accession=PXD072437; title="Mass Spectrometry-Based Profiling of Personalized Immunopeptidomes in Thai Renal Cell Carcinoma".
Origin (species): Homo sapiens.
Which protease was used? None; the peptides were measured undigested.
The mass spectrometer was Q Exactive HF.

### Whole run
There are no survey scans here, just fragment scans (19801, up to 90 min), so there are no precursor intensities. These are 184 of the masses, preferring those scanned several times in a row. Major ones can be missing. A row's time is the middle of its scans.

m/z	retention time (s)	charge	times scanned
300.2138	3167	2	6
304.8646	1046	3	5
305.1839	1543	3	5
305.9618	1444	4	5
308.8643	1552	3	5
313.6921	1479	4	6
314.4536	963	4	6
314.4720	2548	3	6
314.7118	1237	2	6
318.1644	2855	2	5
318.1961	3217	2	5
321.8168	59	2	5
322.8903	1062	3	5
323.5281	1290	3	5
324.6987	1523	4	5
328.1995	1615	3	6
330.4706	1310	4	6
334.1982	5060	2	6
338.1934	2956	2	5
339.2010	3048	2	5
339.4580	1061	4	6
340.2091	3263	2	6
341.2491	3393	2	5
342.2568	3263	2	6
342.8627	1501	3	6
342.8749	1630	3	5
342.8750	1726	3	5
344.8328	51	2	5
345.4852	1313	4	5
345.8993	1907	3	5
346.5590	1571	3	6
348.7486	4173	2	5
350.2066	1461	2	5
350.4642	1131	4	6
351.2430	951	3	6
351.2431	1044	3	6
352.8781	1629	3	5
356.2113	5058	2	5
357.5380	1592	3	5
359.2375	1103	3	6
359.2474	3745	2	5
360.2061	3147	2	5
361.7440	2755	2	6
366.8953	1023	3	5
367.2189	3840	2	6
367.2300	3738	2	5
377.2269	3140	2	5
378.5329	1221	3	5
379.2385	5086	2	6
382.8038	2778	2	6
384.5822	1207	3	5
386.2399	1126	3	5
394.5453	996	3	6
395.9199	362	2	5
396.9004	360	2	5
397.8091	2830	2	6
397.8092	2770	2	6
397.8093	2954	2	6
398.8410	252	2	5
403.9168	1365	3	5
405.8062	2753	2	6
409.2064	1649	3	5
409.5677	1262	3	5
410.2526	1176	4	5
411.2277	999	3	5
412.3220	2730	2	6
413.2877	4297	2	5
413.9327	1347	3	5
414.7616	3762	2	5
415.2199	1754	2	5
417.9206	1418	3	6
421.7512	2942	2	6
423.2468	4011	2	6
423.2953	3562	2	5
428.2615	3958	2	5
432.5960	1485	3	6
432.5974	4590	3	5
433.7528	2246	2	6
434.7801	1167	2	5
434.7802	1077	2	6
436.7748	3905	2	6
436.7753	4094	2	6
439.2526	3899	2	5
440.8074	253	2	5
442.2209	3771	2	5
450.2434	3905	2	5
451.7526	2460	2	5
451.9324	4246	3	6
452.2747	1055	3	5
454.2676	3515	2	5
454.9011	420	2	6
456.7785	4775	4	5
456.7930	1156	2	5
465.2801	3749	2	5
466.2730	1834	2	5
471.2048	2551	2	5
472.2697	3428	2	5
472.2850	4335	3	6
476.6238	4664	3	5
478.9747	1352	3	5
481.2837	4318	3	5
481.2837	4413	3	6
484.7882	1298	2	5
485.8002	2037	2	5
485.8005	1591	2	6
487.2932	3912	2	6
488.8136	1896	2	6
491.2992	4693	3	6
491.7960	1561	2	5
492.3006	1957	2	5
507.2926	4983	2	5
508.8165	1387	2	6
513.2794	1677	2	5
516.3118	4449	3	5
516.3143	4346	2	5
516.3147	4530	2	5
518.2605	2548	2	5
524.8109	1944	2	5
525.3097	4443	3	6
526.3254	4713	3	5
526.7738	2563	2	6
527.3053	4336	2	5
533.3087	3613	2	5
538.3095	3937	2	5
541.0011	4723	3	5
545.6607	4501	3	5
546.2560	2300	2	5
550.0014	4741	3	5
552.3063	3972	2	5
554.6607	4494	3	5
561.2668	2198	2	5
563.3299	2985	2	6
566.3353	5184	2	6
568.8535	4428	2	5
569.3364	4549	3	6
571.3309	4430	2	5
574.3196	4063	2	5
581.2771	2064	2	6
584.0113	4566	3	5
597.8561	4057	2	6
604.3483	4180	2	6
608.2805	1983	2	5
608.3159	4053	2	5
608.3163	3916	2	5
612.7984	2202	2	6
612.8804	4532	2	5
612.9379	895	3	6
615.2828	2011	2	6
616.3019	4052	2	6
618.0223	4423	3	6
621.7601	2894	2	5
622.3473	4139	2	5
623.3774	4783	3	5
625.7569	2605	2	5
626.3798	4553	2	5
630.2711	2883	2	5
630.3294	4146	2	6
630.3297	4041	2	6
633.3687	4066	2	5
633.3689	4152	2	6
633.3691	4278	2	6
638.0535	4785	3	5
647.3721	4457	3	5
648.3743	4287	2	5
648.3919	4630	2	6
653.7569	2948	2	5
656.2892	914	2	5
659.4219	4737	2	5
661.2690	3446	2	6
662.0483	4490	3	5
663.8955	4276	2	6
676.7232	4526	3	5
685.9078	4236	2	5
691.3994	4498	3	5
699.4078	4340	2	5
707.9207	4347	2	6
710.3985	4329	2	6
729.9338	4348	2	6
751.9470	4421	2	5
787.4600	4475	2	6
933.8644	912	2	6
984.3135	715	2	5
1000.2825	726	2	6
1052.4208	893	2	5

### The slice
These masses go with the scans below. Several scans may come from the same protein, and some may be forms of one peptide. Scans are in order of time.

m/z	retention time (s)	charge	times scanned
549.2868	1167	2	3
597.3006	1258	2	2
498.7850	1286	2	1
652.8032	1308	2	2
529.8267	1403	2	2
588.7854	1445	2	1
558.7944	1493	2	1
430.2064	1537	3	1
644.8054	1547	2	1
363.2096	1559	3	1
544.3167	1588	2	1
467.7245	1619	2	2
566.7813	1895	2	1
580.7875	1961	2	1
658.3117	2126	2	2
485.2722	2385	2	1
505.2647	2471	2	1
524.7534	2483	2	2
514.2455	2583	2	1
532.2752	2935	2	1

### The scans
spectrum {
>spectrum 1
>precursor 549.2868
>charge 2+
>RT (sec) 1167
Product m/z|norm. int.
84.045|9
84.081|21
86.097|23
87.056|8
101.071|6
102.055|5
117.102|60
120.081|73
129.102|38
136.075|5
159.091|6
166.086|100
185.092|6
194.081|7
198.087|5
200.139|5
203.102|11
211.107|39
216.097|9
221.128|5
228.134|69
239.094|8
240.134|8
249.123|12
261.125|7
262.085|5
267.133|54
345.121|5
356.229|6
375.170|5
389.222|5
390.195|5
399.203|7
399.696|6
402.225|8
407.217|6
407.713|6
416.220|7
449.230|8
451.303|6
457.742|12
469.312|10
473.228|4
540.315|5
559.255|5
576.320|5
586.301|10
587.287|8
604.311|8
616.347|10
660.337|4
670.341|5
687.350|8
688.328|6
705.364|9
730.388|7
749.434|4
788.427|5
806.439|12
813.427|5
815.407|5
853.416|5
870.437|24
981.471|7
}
Top candidate: VQKLM(+15.99)NTTF (99%)
Annotation: 84.045 -> immonium Q-NH3, 84.081 -> immonium K-NH3, 86.097 -> immonium L/I, 87.056 -> immonium N, 101.071 -> immonium Q, 120.081 -> immonium F, 166.086 -> y1+, 185.092 -> TT-H2O internal, 198.087 -> NT-H2O internal, 200.139 -> a2+, 203.102 -> TT internal, 211.107 -> b2-NH3+, 216.097 -> NT internal, 228.134 -> b2+, 249.123 -> y2-H2O+, 261.125 -> LM(+15.99) internal, 262.085 -> M(+15.99)N internal, 267.133 -> y2+, 356.229 -> b3+, 375.170 -> LM(+15.99)N internal, 389.222 -> KLM(+15.99) internal, 407.217 -> b7-H2O++, 407.713 -> b7-NH3++, 416.220 -> b7++, 451.303 -> b4-H2O+, 457.742 -> b8-H2O++, 469.312 -> b4+, 616.347 -> b5+, 730.388 -> b6+, 806.439 -> y7-CH4SO+, 813.427 -> b7-H2O+, 853.416 -> y7-NH3+, 870.437 -> y7+, 981.471 -> y8-NH3+

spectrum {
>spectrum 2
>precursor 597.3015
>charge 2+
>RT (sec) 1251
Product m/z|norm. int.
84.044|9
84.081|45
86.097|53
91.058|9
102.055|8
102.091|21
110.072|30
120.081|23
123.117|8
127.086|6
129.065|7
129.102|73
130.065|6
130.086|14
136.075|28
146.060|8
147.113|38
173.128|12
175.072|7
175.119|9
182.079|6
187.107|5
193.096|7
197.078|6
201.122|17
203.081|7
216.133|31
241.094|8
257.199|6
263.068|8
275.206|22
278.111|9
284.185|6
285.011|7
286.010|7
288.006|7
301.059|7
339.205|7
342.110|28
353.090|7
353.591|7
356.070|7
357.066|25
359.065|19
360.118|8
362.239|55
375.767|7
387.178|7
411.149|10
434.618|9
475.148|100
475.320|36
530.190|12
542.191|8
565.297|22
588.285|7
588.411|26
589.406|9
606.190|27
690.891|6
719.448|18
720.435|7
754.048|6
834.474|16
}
Top candidate: (-17.03)-QTM(+15.99)DMIISKK (99%)
Annotation: 84.044 -> a1+, 84.081 -> immonium K-NH3, 86.097 -> immonium L/I, 129.102 -> y1-H2O+, 130.086 -> y1-NH3+, 147.113 -> y1+, 173.128 -> IS-CO internal, 201.122 -> IS internal, 216.133 -> SK internal, 257.199 -> y2-H2O+, 263.068 -> M(+15.99)D internal, 275.206 -> y2+, 342.110 -> b3-H2O+, 360.118 -> b3+, 362.239 -> y3+, 411.149 -> b4-CH4SO+, 475.148 -> b4+, 475.320 -> y4+, 542.191 -> b5-CH4SO+, 565.297 -> prec-CH4SO++, 588.411 -> y5+, 589.406 -> y5+ iso1, 606.190 -> b5+, 719.448 -> y6+, 834.474 -> y7+

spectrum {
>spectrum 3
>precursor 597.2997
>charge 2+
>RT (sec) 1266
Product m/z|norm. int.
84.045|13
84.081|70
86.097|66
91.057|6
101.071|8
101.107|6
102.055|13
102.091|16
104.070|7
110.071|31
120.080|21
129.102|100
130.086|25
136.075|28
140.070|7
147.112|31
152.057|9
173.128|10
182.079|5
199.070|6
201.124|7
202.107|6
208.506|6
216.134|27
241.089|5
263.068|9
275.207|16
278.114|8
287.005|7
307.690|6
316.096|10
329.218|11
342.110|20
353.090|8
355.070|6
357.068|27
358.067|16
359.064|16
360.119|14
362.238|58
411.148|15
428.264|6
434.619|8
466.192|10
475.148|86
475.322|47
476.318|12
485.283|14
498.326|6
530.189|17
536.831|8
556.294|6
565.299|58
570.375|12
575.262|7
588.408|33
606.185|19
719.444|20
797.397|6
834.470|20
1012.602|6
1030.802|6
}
The same precursor as scan 2 and at about the same time. Shared peaks include that scan's b5+, y1+, y2+, y3+, y4+, y5+, y6+ and y7+.
Top candidate: (-17.03)-QTM(+15.99)DMIISKK (99%)
Annotation: 84.045 -> a1+, 84.081 -> immonium K-NH3, 86.097 -> immonium L/I, 101.071 -> immonium Q, 101.107 -> immonium K, 129.102 -> y1-H2O+, 130.086 -> y1-NH3+, 147.112 -> y1+, 173.128 -> IS-CO internal, 201.124 -> IS internal, 216.134 -> SK internal, 263.068 -> M(+15.99)D internal, 275.207 -> y2+, 329.218 -> ISK internal, 342.110 -> b3-H2O+, 360.119 -> b3+, 362.238 -> y3+, 411.148 -> b4-CH4SO+, 475.148 -> b4+, 475.322 -> y4+, 476.318 -> y4+ iso1, 565.299 -> prec-CH4SO++, 588.408 -> y5+, 606.185 -> b5+, 719.444 -> y6+, 834.470 -> y7+

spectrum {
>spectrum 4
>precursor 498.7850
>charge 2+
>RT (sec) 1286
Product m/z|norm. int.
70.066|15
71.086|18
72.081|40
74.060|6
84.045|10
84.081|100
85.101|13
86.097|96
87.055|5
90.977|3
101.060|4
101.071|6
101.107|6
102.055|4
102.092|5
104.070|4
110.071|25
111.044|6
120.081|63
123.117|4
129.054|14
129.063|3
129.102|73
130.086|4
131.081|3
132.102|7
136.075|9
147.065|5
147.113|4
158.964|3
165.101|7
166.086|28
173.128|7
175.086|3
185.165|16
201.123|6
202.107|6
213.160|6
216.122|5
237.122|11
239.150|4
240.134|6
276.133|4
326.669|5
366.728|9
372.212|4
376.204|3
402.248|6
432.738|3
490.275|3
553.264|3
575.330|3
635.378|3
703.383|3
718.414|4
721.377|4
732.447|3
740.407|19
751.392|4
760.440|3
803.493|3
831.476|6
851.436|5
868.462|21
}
Top candidate: KQFRSIAF (85%)
Annotation: 84.045 -> immonium Q-NH3, 84.081 -> immonium K-NH3, 86.097 -> immonium L/I, 101.071 -> immonium Q, 101.107 -> a1+, 120.081 -> immonium F, 166.086 -> y1+, 237.122 -> y2+, 239.150 -> b2-H2O+, 240.134 -> b2-NH3+, 372.212 -> b6-NH3++, 490.275 -> prec-NH3++, 575.330 -> y5-H2O+, 732.447 -> a6+, 740.407 -> y6+, 760.440 -> b6+, 803.493 -> a7+, 831.476 -> b7+, 851.436 -> y7-NH3+, 868.462 -> y7+

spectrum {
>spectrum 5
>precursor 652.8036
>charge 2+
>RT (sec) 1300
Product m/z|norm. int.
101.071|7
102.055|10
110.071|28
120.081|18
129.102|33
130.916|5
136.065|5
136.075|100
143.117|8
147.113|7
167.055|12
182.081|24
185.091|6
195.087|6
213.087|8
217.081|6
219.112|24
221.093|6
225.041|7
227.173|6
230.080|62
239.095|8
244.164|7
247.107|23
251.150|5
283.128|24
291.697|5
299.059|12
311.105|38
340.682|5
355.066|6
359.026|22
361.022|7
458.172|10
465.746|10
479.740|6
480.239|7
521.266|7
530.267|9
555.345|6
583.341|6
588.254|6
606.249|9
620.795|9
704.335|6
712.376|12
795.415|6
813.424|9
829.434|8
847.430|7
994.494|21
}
Top candidate: YM(+15.99)FLKGHETY (99%)
Annotation: 102.055 -> immonium E, 110.071 -> immonium H, 120.081 -> immonium F, 136.075 -> immonium Y, 182.081 -> y1+, 195.087 -> GH internal, 247.107 -> b2-CH4SO+, 283.128 -> y2+, 311.105 -> b2+, 458.172 -> b3+, 606.249 -> y5+, 620.795 -> prec-CH4SO++, 829.434 -> b7-CH4SO+, 847.430 -> y7+, 994.494 -> y8+

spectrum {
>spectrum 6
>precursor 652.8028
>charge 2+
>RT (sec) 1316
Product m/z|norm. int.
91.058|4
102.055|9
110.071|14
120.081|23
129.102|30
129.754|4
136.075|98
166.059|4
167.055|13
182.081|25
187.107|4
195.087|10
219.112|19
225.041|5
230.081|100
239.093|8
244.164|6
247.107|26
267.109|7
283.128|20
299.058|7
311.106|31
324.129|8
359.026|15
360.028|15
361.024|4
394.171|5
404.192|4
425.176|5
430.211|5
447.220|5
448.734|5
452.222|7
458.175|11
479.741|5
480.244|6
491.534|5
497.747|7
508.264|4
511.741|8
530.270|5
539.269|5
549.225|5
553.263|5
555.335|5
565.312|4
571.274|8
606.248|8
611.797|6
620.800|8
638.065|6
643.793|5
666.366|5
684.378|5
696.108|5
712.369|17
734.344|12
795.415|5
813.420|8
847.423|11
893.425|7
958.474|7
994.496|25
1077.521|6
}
The same precursor as scan 5 and at about the same time. The peaks in common include scan 5's b2+, b3+, y1+, y2+, y5+, y7+ and y8+.
Top candidate: YM(+15.99)FLKGHETY (99%)
Annotation: 102.055 -> immonium E, 110.071 -> immonium H, 120.081 -> immonium F, 136.075 -> immonium Y, 182.081 -> y1+, 195.087 -> GH internal, 247.107 -> b2-CH4SO+, 267.109 -> HE internal, 283.128 -> y2+, 311.106 -> b2+, 324.129 -> GHE internal, 394.171 -> b3-CH4SO+, 425.176 -> GHET internal, 447.220 -> b7++, 452.222 -> KGHE internal, 458.175 -> b3+, 497.747 -> y8++, 511.741 -> b8++, 549.225 -> y4+, 606.248 -> y5+, 620.800 -> prec-CH4SO++, 643.793 -> prec-H2O++, 734.344 -> y6+, 847.423 -> y7+, 893.425 -> b7+, 958.474 -> b8-CH4SO+, 994.496 -> y8+, 1077.521 -> y9-CH4SO+

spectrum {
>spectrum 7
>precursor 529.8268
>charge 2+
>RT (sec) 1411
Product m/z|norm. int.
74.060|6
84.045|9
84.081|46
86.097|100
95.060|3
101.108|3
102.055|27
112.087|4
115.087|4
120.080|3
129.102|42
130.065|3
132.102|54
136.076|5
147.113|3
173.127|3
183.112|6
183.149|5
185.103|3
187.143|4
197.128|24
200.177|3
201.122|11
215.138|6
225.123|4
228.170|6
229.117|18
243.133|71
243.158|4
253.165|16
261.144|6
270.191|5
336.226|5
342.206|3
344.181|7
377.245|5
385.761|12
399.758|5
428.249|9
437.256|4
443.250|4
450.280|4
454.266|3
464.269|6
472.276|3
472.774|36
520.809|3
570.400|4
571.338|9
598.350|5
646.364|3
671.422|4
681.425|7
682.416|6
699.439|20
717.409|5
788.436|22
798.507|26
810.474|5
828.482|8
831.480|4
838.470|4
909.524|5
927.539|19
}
Top candidate: KVKTLEVEI (90%) or KVLTKEVEL (10%)
More than one peptide fits the precursor and some of the fragments.
Annotation, taking the likeliest candidate: 74.060 -> immonium T, 84.045 -> immonium E-H2O, 84.081 -> immonium K-NH3, 86.097 -> immonium L/I, 101.108 -> a1+, 102.055 -> immonium E, 132.102 -> y1+, 187.143 -> TL-CO internal, 197.128 -> TL-H2O internal, 200.177 -> a2+, 201.122 -> EV-CO internal, 215.138 -> TL internal, 228.170 -> b2+, 229.117 -> EV internal, 243.133 -> y2-H2O+, 261.144 -> y2+, 342.206 -> y3-H2O+, 344.181 -> TLE internal, 399.758 -> b7++, 443.250 -> TLEV internal, 472.276 -> KTLE internal, 570.400 -> b5+, 681.425 -> b6-H2O+, 682.416 -> b6-NH3+, 699.439 -> b6+, 798.507 -> b7+, 831.480 -> y7+

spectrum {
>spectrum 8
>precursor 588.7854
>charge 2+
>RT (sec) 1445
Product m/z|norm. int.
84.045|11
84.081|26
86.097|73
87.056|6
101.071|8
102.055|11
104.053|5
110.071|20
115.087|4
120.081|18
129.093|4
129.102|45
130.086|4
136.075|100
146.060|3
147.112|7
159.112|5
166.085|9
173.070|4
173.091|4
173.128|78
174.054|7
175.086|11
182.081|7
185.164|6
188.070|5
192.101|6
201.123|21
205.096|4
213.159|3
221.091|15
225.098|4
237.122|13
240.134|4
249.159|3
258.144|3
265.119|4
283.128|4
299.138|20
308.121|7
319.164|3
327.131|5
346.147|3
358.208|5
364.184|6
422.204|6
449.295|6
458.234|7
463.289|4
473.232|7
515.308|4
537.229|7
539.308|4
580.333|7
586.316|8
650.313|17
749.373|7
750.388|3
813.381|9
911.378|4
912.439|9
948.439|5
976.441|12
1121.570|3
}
Top candidate: SIYYIDM(+15.99)QK (99%)
Annotation: 84.045 -> immonium Q-NH3, 84.081 -> immonium K-NH3, 86.097 -> immonium L/I, 101.071 -> immonium Q, 104.053 -> immonium M, 129.102 -> y1-H2O+, 130.086 -> y1-NH3+, 136.075 -> immonium Y, 147.112 -> y1+, 173.128 -> a2+, 201.123 -> b2+, 258.144 -> y2-NH3+, 299.138 -> YY-CO internal, 327.131 -> YY internal, 358.208 -> y3-CH4SO+, 364.184 -> b3+, 422.204 -> y3+, 473.232 -> y4-CH4SO+, 537.229 -> y4+, 586.316 -> y5-CH4SO+, 650.313 -> y5+, 749.373 -> y6-CH4SO+, 750.388 -> y6-CH4SO+ iso1, 813.381 -> y6+, 912.439 -> y7-CH4SO+, 976.441 -> y7+

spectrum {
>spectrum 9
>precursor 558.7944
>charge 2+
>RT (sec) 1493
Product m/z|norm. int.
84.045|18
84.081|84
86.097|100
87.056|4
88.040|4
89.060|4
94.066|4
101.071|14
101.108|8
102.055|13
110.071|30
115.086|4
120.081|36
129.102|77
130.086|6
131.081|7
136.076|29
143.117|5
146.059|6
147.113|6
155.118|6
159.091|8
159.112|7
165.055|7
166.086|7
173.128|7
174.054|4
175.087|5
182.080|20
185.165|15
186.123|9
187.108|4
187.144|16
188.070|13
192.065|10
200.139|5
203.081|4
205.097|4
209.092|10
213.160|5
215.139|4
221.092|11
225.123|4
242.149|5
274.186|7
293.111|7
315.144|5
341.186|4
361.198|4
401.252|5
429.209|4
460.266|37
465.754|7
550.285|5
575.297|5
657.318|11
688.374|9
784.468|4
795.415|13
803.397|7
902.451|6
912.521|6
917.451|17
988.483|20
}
Top candidate: KANDLDVRW (99%)
Annotation: 84.081 -> immonium K-NH3, 86.097 -> immonium L/I, 87.056 -> immonium N, 88.040 -> immonium D, 101.108 -> a1+, 159.091 -> immonium W, 200.139 -> b2+, 205.097 -> y1+, 361.198 -> y2+, 429.209 -> b4+, 460.266 -> y3+, 550.285 -> prec-NH3++, 575.297 -> y4+, 657.318 -> b6+, 688.374 -> y5+, 803.397 -> y6+, 917.451 -> y7+, 988.483 -> y8+

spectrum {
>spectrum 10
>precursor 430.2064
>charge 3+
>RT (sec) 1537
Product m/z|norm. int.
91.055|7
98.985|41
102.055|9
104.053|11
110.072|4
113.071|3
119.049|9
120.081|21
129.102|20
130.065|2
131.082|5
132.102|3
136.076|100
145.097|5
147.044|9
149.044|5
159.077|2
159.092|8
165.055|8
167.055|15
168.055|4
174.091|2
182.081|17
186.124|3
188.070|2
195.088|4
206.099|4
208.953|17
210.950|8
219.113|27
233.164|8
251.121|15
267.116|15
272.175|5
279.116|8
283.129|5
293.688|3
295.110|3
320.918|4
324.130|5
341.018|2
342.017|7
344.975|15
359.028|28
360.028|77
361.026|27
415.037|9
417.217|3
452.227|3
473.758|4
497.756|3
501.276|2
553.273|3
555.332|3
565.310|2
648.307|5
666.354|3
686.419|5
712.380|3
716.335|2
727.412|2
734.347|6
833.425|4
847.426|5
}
Compared with scan 6, the neutral mass is about 15.99 Da lighter. Shared peaks include that scan's y1+, y2+, y6+, y7+ and y8++. Shifted by that mass: scan 6's b2+ to 295.110.
Top candidate: YMFLKGHETY (99%)
Annotation: 102.055 -> immonium E, 104.053 -> immonium M, 110.072 -> immonium H, 120.081 -> immonium F, 136.076 -> immonium Y, 182.081 -> y1+, 267.116 -> a2+, 283.129 -> y2+, 295.110 -> b2+, 324.130 -> GHE internal, 452.227 -> KGHE internal, 497.756 -> y8++, 716.335 -> y6-H2O+, 734.347 -> y6+, 847.426 -> y7+

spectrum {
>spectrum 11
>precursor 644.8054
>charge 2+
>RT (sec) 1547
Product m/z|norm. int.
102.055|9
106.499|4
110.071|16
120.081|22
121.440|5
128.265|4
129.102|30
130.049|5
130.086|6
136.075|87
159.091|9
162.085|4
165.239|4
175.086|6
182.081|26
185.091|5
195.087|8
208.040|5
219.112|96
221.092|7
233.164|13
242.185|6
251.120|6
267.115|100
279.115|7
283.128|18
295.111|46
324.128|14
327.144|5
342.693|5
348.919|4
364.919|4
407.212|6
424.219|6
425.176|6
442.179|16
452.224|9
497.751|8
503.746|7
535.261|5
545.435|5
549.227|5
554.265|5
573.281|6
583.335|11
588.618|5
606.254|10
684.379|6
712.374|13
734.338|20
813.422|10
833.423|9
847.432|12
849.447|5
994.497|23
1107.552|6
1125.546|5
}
The same neutral mass as scan 10, at another charge and at about the same time. The peaks in common include that scan's b2+, y1+, y2+, y6+, y7+ and y8++.
Top candidate: YMFLKGHETY (99%)
Annotation: 102.055 -> immonium E, 110.071 -> immonium H, 120.081 -> immonium F, 136.075 -> immonium Y, 182.081 -> y1+, 195.087 -> GH internal, 242.185 -> LK internal, 251.120 -> MF-CO internal, 267.115 -> a2+, 279.115 -> MF internal, 283.128 -> y2+, 295.111 -> b2+, 324.128 -> GHE internal, 424.219 -> y7++, 425.176 -> GHET internal, 442.179 -> b3+, 452.224 -> KGHE internal, 497.751 -> y8++, 503.746 -> b8++, 549.227 -> y4+, 554.265 -> b9++, 606.254 -> y5+, 734.338 -> y6+, 847.432 -> y7+, 994.497 -> y8+, 1107.552 -> b9+, 1125.546 -> y9+

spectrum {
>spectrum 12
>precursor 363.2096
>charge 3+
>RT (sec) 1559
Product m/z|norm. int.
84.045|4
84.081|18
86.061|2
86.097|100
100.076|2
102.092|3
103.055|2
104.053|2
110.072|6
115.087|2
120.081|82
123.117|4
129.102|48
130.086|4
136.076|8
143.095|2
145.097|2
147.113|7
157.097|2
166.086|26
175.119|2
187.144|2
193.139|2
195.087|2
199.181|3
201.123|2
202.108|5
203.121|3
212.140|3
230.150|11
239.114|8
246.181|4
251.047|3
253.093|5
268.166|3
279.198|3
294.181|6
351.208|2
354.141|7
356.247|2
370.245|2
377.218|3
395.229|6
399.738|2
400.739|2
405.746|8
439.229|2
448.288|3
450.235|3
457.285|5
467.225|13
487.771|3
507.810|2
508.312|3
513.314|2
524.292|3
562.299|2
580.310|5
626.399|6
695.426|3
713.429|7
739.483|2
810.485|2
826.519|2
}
Top candidate: LTHDIITKF (99%)
Annotation: 84.081 -> immonium K-NH3, 86.097 -> immonium L/I, 110.072 -> immonium H, 120.081 -> immonium F, 166.086 -> y1+, 187.144 -> a2+, 212.140 -> TK-H2O internal, 230.150 -> TK internal, 239.114 -> TH internal, 253.093 -> HD internal, 294.181 -> y2+, 354.141 -> THD internal, 377.218 -> y3-H2O+, 395.229 -> y3+, 439.229 -> a4+, 467.225 -> b4+, 487.771 -> y8++, 508.312 -> y4+, 562.299 -> b5-H2O+, 580.310 -> b5+

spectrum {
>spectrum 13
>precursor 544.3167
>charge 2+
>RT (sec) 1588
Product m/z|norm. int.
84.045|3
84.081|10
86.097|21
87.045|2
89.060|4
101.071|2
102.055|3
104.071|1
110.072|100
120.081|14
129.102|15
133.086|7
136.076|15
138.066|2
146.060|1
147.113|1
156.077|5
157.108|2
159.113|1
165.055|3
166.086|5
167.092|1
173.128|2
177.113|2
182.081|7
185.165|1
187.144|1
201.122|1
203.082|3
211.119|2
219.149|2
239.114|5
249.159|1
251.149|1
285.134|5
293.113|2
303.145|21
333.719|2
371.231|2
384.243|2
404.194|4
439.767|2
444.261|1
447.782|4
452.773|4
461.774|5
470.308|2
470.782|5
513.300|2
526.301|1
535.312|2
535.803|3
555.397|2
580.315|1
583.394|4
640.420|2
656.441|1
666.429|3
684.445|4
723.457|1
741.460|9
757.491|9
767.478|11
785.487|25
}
Top candidate: RTIVLTTHF (99%)
Annotation: 86.097 -> immonium L/I, 110.072 -> immonium H, 120.081 -> immonium F, 166.086 -> y1+, 167.092 -> y1+ iso1, 211.119 -> TH-CO internal, 239.114 -> TH internal, 285.134 -> y2-H2O+, 303.145 -> y2+, 333.719 -> b6-H2O++, 384.243 -> b7-H2O++, 404.194 -> y3+, 452.773 -> b8-H2O++, 461.774 -> b8++, 470.308 -> b4+, 535.312 -> prec-H2O++, 535.803 -> prec-NH3++, 555.397 -> a5+, 583.394 -> b5+, 656.441 -> a6+, 666.429 -> b6-H2O+, 684.445 -> b6+, 757.491 -> a7+, 767.478 -> b7-H2O+, 785.487 -> b7+

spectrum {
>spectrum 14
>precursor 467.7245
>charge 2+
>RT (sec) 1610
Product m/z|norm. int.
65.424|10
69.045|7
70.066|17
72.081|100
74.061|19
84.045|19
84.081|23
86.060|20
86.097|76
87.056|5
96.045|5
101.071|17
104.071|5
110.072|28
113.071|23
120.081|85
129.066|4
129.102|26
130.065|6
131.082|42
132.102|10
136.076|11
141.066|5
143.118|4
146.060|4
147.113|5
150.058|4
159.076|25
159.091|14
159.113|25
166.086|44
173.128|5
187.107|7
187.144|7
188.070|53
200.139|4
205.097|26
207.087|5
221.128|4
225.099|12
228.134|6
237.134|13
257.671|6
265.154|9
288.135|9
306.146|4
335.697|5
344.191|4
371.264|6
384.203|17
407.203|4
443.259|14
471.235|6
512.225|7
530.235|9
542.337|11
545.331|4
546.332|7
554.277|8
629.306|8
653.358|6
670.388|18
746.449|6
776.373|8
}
Top candidate: GTFVHSTW (99%)
Annotation: 72.081 -> immonium V, 74.061 -> immonium T, 110.072 -> immonium H, 120.081 -> immonium F, 131.082 -> a2+, 141.066 -> b2-H2O+, 159.076 -> b2+, 159.091 -> immonium W, 205.097 -> y1+, 288.135 -> b3-H2O+, 306.146 -> b3+, 384.203 -> FVH internal, 471.235 -> FVHS internal, 512.225 -> y4-H2O+, 530.235 -> y4+, 629.306 -> b6+, 776.373 -> y6+

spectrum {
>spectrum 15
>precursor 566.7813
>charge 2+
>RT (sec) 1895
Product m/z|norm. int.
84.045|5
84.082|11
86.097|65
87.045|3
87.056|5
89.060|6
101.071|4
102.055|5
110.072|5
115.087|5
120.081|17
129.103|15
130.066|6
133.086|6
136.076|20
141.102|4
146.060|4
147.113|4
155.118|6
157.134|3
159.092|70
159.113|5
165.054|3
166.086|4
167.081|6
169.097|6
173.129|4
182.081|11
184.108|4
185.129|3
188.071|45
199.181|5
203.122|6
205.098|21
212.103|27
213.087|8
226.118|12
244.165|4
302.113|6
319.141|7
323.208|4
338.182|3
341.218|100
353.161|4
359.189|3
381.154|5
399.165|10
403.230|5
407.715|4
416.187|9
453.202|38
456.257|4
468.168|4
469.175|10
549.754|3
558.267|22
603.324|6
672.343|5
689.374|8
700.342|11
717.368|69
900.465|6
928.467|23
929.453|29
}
Top candidate: IARDFNPNW (99%)
Annotation: 86.097 -> immonium L/I, 87.056 -> immonium N, 120.081 -> immonium F, 157.134 -> a2+, 159.092 -> immonium W, 184.108 -> NP-CO internal, 185.129 -> b2+, 205.098 -> y1+, 212.103 -> NP internal, 302.113 -> y2-NH3+, 319.141 -> y2+, 359.189 -> b6++, 399.165 -> y3-NH3+, 407.715 -> b7++, 456.257 -> b4+, 558.267 -> prec-NH3++, 603.324 -> b5+, 689.374 -> a6+, 700.342 -> b6-NH3+, 717.368 -> b6+, 900.465 -> a8+, 928.467 -> b8+

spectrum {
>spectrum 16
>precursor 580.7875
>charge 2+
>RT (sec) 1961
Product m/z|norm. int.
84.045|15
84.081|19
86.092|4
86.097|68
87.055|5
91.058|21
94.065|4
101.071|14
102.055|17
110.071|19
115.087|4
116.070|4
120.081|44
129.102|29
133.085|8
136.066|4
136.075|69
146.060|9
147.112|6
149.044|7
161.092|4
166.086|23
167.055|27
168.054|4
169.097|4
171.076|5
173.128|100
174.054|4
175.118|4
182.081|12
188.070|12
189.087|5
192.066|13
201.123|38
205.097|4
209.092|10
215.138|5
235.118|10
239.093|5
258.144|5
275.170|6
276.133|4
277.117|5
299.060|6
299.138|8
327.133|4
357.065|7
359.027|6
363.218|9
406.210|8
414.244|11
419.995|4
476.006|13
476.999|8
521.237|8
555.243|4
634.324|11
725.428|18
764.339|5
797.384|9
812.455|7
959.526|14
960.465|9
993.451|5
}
Compared with scan 8, the neutral mass is about 16.00 Da lighter. Shared peaks include scan 8's b2+ and y1+. Shifted by that mass: that scan's y3+ to 406.210, y4+ to 521.237, y5+ to 634.324, y6+ to 797.384.
Top candidate: SIYYIDMQK (99%)
Annotation: 84.045 -> immonium Q-NH3, 84.081 -> immonium K-NH3, 86.097 -> immonium L/I, 101.071 -> immonium Q, 129.102 -> y1-H2O+, 136.075 -> immonium Y, 147.112 -> y1+, 173.128 -> a2+, 201.123 -> b2+, 258.144 -> y2-NH3+, 275.170 -> y2+, 406.210 -> y3+, 521.237 -> y4+, 555.243 -> YYID internal, 634.324 -> y5+, 797.384 -> y6+

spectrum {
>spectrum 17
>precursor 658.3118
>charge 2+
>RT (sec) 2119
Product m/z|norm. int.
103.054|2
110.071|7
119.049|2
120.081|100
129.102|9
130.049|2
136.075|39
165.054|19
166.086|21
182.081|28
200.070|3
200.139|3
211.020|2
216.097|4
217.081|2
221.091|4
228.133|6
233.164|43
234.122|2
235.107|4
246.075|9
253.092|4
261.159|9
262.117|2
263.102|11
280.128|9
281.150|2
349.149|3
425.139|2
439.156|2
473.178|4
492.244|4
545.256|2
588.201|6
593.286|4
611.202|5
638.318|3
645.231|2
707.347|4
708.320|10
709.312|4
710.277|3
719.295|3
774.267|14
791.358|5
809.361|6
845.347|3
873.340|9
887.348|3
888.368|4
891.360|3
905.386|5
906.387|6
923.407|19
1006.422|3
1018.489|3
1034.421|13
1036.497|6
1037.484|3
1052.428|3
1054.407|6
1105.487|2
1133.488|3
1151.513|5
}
Top candidate: KSFETDTNLNF (99%)
Annotation: 120.081 -> immonium F, 166.086 -> y1+, 262.117 -> y2-H2O+, 263.102 -> y2-NH3+, 280.128 -> y2+, 492.244 -> b4+, 593.286 -> b5+, 708.320 -> b6+, 709.312 -> b6+ iso1, 791.358 -> b7-H2O+, 809.361 -> b7+, 905.386 -> b8-H2O+, 906.387 -> b8-NH3+, 923.407 -> b8+, 1018.489 -> b9-H2O+, 1036.497 -> b9+, 1037.484 -> b9+ iso1, 1133.488 -> b10-NH3+

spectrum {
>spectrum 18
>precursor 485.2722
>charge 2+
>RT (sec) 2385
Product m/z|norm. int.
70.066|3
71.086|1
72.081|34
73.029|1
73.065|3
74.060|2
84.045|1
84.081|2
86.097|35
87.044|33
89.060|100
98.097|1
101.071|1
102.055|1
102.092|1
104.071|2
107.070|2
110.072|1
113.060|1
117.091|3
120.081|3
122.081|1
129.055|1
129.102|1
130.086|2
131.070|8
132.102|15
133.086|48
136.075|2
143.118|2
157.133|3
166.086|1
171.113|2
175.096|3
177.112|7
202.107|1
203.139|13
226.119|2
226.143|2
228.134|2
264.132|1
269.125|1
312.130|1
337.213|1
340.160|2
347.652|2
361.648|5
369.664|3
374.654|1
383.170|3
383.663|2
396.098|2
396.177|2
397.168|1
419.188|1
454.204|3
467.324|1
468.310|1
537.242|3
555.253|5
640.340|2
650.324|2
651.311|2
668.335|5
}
Top candidate: PQNNTLVAL (99%)
Annotation: 70.066 -> immonium P, 72.081 -> immonium V, 74.060 -> immonium T, 84.045 -> immonium Q-NH3, 86.097 -> immonium L/I, 101.071 -> immonium Q, 132.102 -> y1+, 203.139 -> y2+, 226.119 -> b2+, 340.160 -> b3+, 454.204 -> b4+, 537.242 -> b5-H2O+, 555.253 -> b5+, 640.340 -> a6+, 650.324 -> b6-H2O+, 651.311 -> b6-NH3+, 668.335 -> b6+

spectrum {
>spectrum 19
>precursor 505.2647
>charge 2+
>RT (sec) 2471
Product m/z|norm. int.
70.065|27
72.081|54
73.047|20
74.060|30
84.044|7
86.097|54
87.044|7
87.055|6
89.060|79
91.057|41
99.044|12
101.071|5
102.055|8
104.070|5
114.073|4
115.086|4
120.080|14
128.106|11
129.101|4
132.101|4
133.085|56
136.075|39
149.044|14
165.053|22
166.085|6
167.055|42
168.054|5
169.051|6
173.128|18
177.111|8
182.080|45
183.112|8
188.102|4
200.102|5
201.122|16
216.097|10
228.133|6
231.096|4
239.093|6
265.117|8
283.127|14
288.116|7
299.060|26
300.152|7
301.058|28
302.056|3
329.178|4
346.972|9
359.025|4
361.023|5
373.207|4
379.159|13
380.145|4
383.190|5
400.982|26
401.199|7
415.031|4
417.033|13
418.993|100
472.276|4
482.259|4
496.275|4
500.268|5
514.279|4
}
Top candidate: VTEGLLNTY (99%)
Annotation: 72.081 -> immonium V, 74.060 -> immonium T, 84.044 -> immonium E-H2O, 86.097 -> immonium L/I, 87.055 -> immonium N, 102.055 -> immonium E, 136.075 -> immonium Y, 173.128 -> a2+, 182.080 -> y1+, 183.112 -> b2-H2O+, 201.122 -> b2+, 265.117 -> y2-H2O+, 283.127 -> y2+, 288.116 -> TEG internal, 300.152 -> EGL internal, 329.178 -> LNT internal, 379.159 -> y3-H2O+, 380.145 -> y3-NH3+, 401.199 -> TEGL internal, 472.276 -> a5+, 482.259 -> b5-H2O+, 496.275 -> prec-H2O++, 500.268 -> b5+

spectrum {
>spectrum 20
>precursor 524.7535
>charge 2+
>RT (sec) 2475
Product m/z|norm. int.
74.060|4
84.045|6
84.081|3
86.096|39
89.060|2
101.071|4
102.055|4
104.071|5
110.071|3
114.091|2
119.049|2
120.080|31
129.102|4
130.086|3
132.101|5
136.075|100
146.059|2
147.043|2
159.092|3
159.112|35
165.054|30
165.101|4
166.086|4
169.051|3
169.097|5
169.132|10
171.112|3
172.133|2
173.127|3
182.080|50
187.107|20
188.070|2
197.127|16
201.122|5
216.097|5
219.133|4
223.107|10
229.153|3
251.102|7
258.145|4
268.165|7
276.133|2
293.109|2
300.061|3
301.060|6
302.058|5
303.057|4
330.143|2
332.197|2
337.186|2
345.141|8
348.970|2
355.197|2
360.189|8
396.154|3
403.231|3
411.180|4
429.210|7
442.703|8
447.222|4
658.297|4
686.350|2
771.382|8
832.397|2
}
Top candidate: SVAPVYSYY (99%)
Annotation: 136.075 -> immonium Y, 159.112 -> a2+, 169.097 -> b2-H2O+, 169.132 -> PV-CO internal, 171.112 -> VA internal, 182.080 -> y1+, 187.107 -> b2+, 197.127 -> PV internal, 223.107 -> YS-CO internal, 251.102 -> YS internal, 258.145 -> b3+, 268.165 -> VAP internal, 337.186 -> b4-H2O+, 345.141 -> y2+, 355.197 -> b4+, 360.189 -> PVY internal, 447.222 -> PVYS internal, 686.350 -> b7-H2O+

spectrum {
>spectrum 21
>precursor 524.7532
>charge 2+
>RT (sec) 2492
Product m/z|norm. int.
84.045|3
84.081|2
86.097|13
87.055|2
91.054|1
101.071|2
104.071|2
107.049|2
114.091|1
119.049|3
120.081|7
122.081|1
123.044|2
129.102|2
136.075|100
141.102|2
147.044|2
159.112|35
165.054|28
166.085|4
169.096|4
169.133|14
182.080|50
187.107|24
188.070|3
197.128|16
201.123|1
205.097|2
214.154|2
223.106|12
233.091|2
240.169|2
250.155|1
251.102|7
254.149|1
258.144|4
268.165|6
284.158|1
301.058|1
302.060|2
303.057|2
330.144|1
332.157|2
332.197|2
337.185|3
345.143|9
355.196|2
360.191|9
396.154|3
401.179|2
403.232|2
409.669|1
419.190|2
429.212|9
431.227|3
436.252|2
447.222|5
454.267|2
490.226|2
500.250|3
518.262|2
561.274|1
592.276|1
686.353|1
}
Same precursor as scan 20 and at about the same time. The peaks in common include that scan's b2+, b3+, b4+, y1+ and y2+.
Top candidate: SVAPVYSYY (99%)
Annotation: 136.075 -> immonium Y, 159.112 -> a2+, 169.096 -> b2-H2O+, 169.133 -> PV-CO internal, 182.080 -> y1+, 187.107 -> b2+, 197.128 -> PV internal, 223.106 -> YS-CO internal, 233.091 -> YS-H2O internal, 251.102 -> YS internal, 258.144 -> b3+, 268.165 -> VAP internal, 337.185 -> b4-H2O+, 345.143 -> y2+, 355.196 -> b4+, 360.191 -> PVY internal, 431.227 -> APVY internal, 436.252 -> b5-H2O+, 447.222 -> PVYS internal, 454.267 -> b5+, 686.353 -> b7-H2O+

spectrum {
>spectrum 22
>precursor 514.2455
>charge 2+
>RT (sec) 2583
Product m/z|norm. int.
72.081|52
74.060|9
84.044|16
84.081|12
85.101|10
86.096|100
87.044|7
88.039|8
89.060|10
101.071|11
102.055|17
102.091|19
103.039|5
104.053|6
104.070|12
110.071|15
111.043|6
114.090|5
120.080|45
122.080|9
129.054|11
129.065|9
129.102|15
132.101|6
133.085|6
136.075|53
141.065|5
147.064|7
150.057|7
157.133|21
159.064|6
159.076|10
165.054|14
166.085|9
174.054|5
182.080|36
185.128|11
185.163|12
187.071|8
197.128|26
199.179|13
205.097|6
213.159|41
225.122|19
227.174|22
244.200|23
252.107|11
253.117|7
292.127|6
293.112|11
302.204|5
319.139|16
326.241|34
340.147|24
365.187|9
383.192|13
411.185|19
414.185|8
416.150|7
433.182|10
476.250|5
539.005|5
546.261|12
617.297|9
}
Top candidate: (-17.03)-QLDAAINHY (99%)
Annotation: 84.044 -> a1+, 86.096 -> immonium L/I, 88.039 -> immonium D, 101.071 -> immonium Q, 110.071 -> immonium H, 136.075 -> immonium Y, 182.080 -> y1+, 197.128 -> a2+, 225.122 -> b2+, 319.139 -> y2+, 340.147 -> b3+, 365.187 -> INH internal, 383.192 -> a4+, 411.185 -> b4+, 416.150 -> y3-NH3+, 433.182 -> y3+, 546.261 -> y4+, 617.297 -> y5+

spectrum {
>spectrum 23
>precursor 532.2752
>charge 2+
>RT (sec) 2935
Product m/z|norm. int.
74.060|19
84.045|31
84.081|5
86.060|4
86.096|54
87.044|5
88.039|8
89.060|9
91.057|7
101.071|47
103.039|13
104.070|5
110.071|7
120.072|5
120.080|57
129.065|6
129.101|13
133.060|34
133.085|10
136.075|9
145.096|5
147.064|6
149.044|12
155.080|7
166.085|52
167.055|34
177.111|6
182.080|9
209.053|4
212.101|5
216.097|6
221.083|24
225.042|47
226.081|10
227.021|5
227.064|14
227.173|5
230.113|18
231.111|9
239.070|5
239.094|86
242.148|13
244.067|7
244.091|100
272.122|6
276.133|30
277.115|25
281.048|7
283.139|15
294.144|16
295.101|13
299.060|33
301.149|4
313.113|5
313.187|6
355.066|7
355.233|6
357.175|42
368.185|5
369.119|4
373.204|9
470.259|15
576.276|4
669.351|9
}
Top candidate: DQILQATQF (99%)
Annotation: 74.060 -> immonium T, 84.045 -> immonium Q-NH3, 86.096 -> immonium L/I, 88.039 -> a1+, 101.071 -> immonium Q, 120.080 -> immonium F, 166.085 -> y1+, 216.097 -> a2+, 226.081 -> b2-H2O+, 227.064 -> b2-NH3+, 244.091 -> b2+, 276.133 -> y2-H2O+, 277.115 -> y2-NH3+, 283.139 -> QAT-H2O internal, 294.144 -> y2+, 301.149 -> QAT internal, 313.187 -> LQA internal, 355.233 -> QIL internal, 357.175 -> b3+, 470.259 -> b4+, 576.276 -> y5-H2O+, 669.351 -> b6+

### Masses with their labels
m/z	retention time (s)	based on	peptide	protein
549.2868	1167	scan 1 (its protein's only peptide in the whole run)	VQKLM(+15.99)NTTF	ARHGAP42 (rests on one peptide)
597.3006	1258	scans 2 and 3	(-17.03)-QTM(+15.99)DMIISKK	GPR89A
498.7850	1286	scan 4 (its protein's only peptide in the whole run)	KQFRSIAF	SYNJ1 (rests on one peptide)
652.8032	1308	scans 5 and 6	YM(+15.99)FLKGHETY	DEGS1 (or a close relative)
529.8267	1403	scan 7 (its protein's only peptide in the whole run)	KVKTLEVEI	PLVAP (rests on one peptide)
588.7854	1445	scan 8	SIYYIDM(+15.99)QK	KCTD3
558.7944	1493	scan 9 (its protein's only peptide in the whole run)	KANDLDVRW	TFEB (rests on one peptide)
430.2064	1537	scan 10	YMFLKGHETY	DEGS1 (or a close relative)
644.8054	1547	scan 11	YMFLKGHETY	DEGS1 (or a close relative)
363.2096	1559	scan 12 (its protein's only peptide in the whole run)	LTHDIITKF	SERPINA1 (rests on one peptide)
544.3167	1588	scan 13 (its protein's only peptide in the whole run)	RTIVLTTHF	ABCA3 (rests on one peptide)
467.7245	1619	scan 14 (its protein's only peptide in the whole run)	GTFVHSTW	GDA (rests on one peptide)
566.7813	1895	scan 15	IARDFNPNW	DDB1
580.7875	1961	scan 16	SIYYIDMQK	KCTD3
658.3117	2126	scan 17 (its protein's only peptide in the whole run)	KSFETDTNLNF	TRAC (or a close relative) (rests on one peptide)
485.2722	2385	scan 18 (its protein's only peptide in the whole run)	PQNNTLVAL	FBXO28 (rests on one peptide)
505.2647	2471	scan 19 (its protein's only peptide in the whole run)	VTEGLLNTY	NLN (rests on one peptide)
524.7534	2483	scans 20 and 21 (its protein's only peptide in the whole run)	SVAPVYSYY	AEBP1 (rests on one peptide)
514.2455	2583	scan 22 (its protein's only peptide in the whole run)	(-17.03)-QLDAAINHY	IFT172 (rests on one peptide)
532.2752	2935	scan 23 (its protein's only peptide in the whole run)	DQILQATQF	EPG5 (rests on one peptide)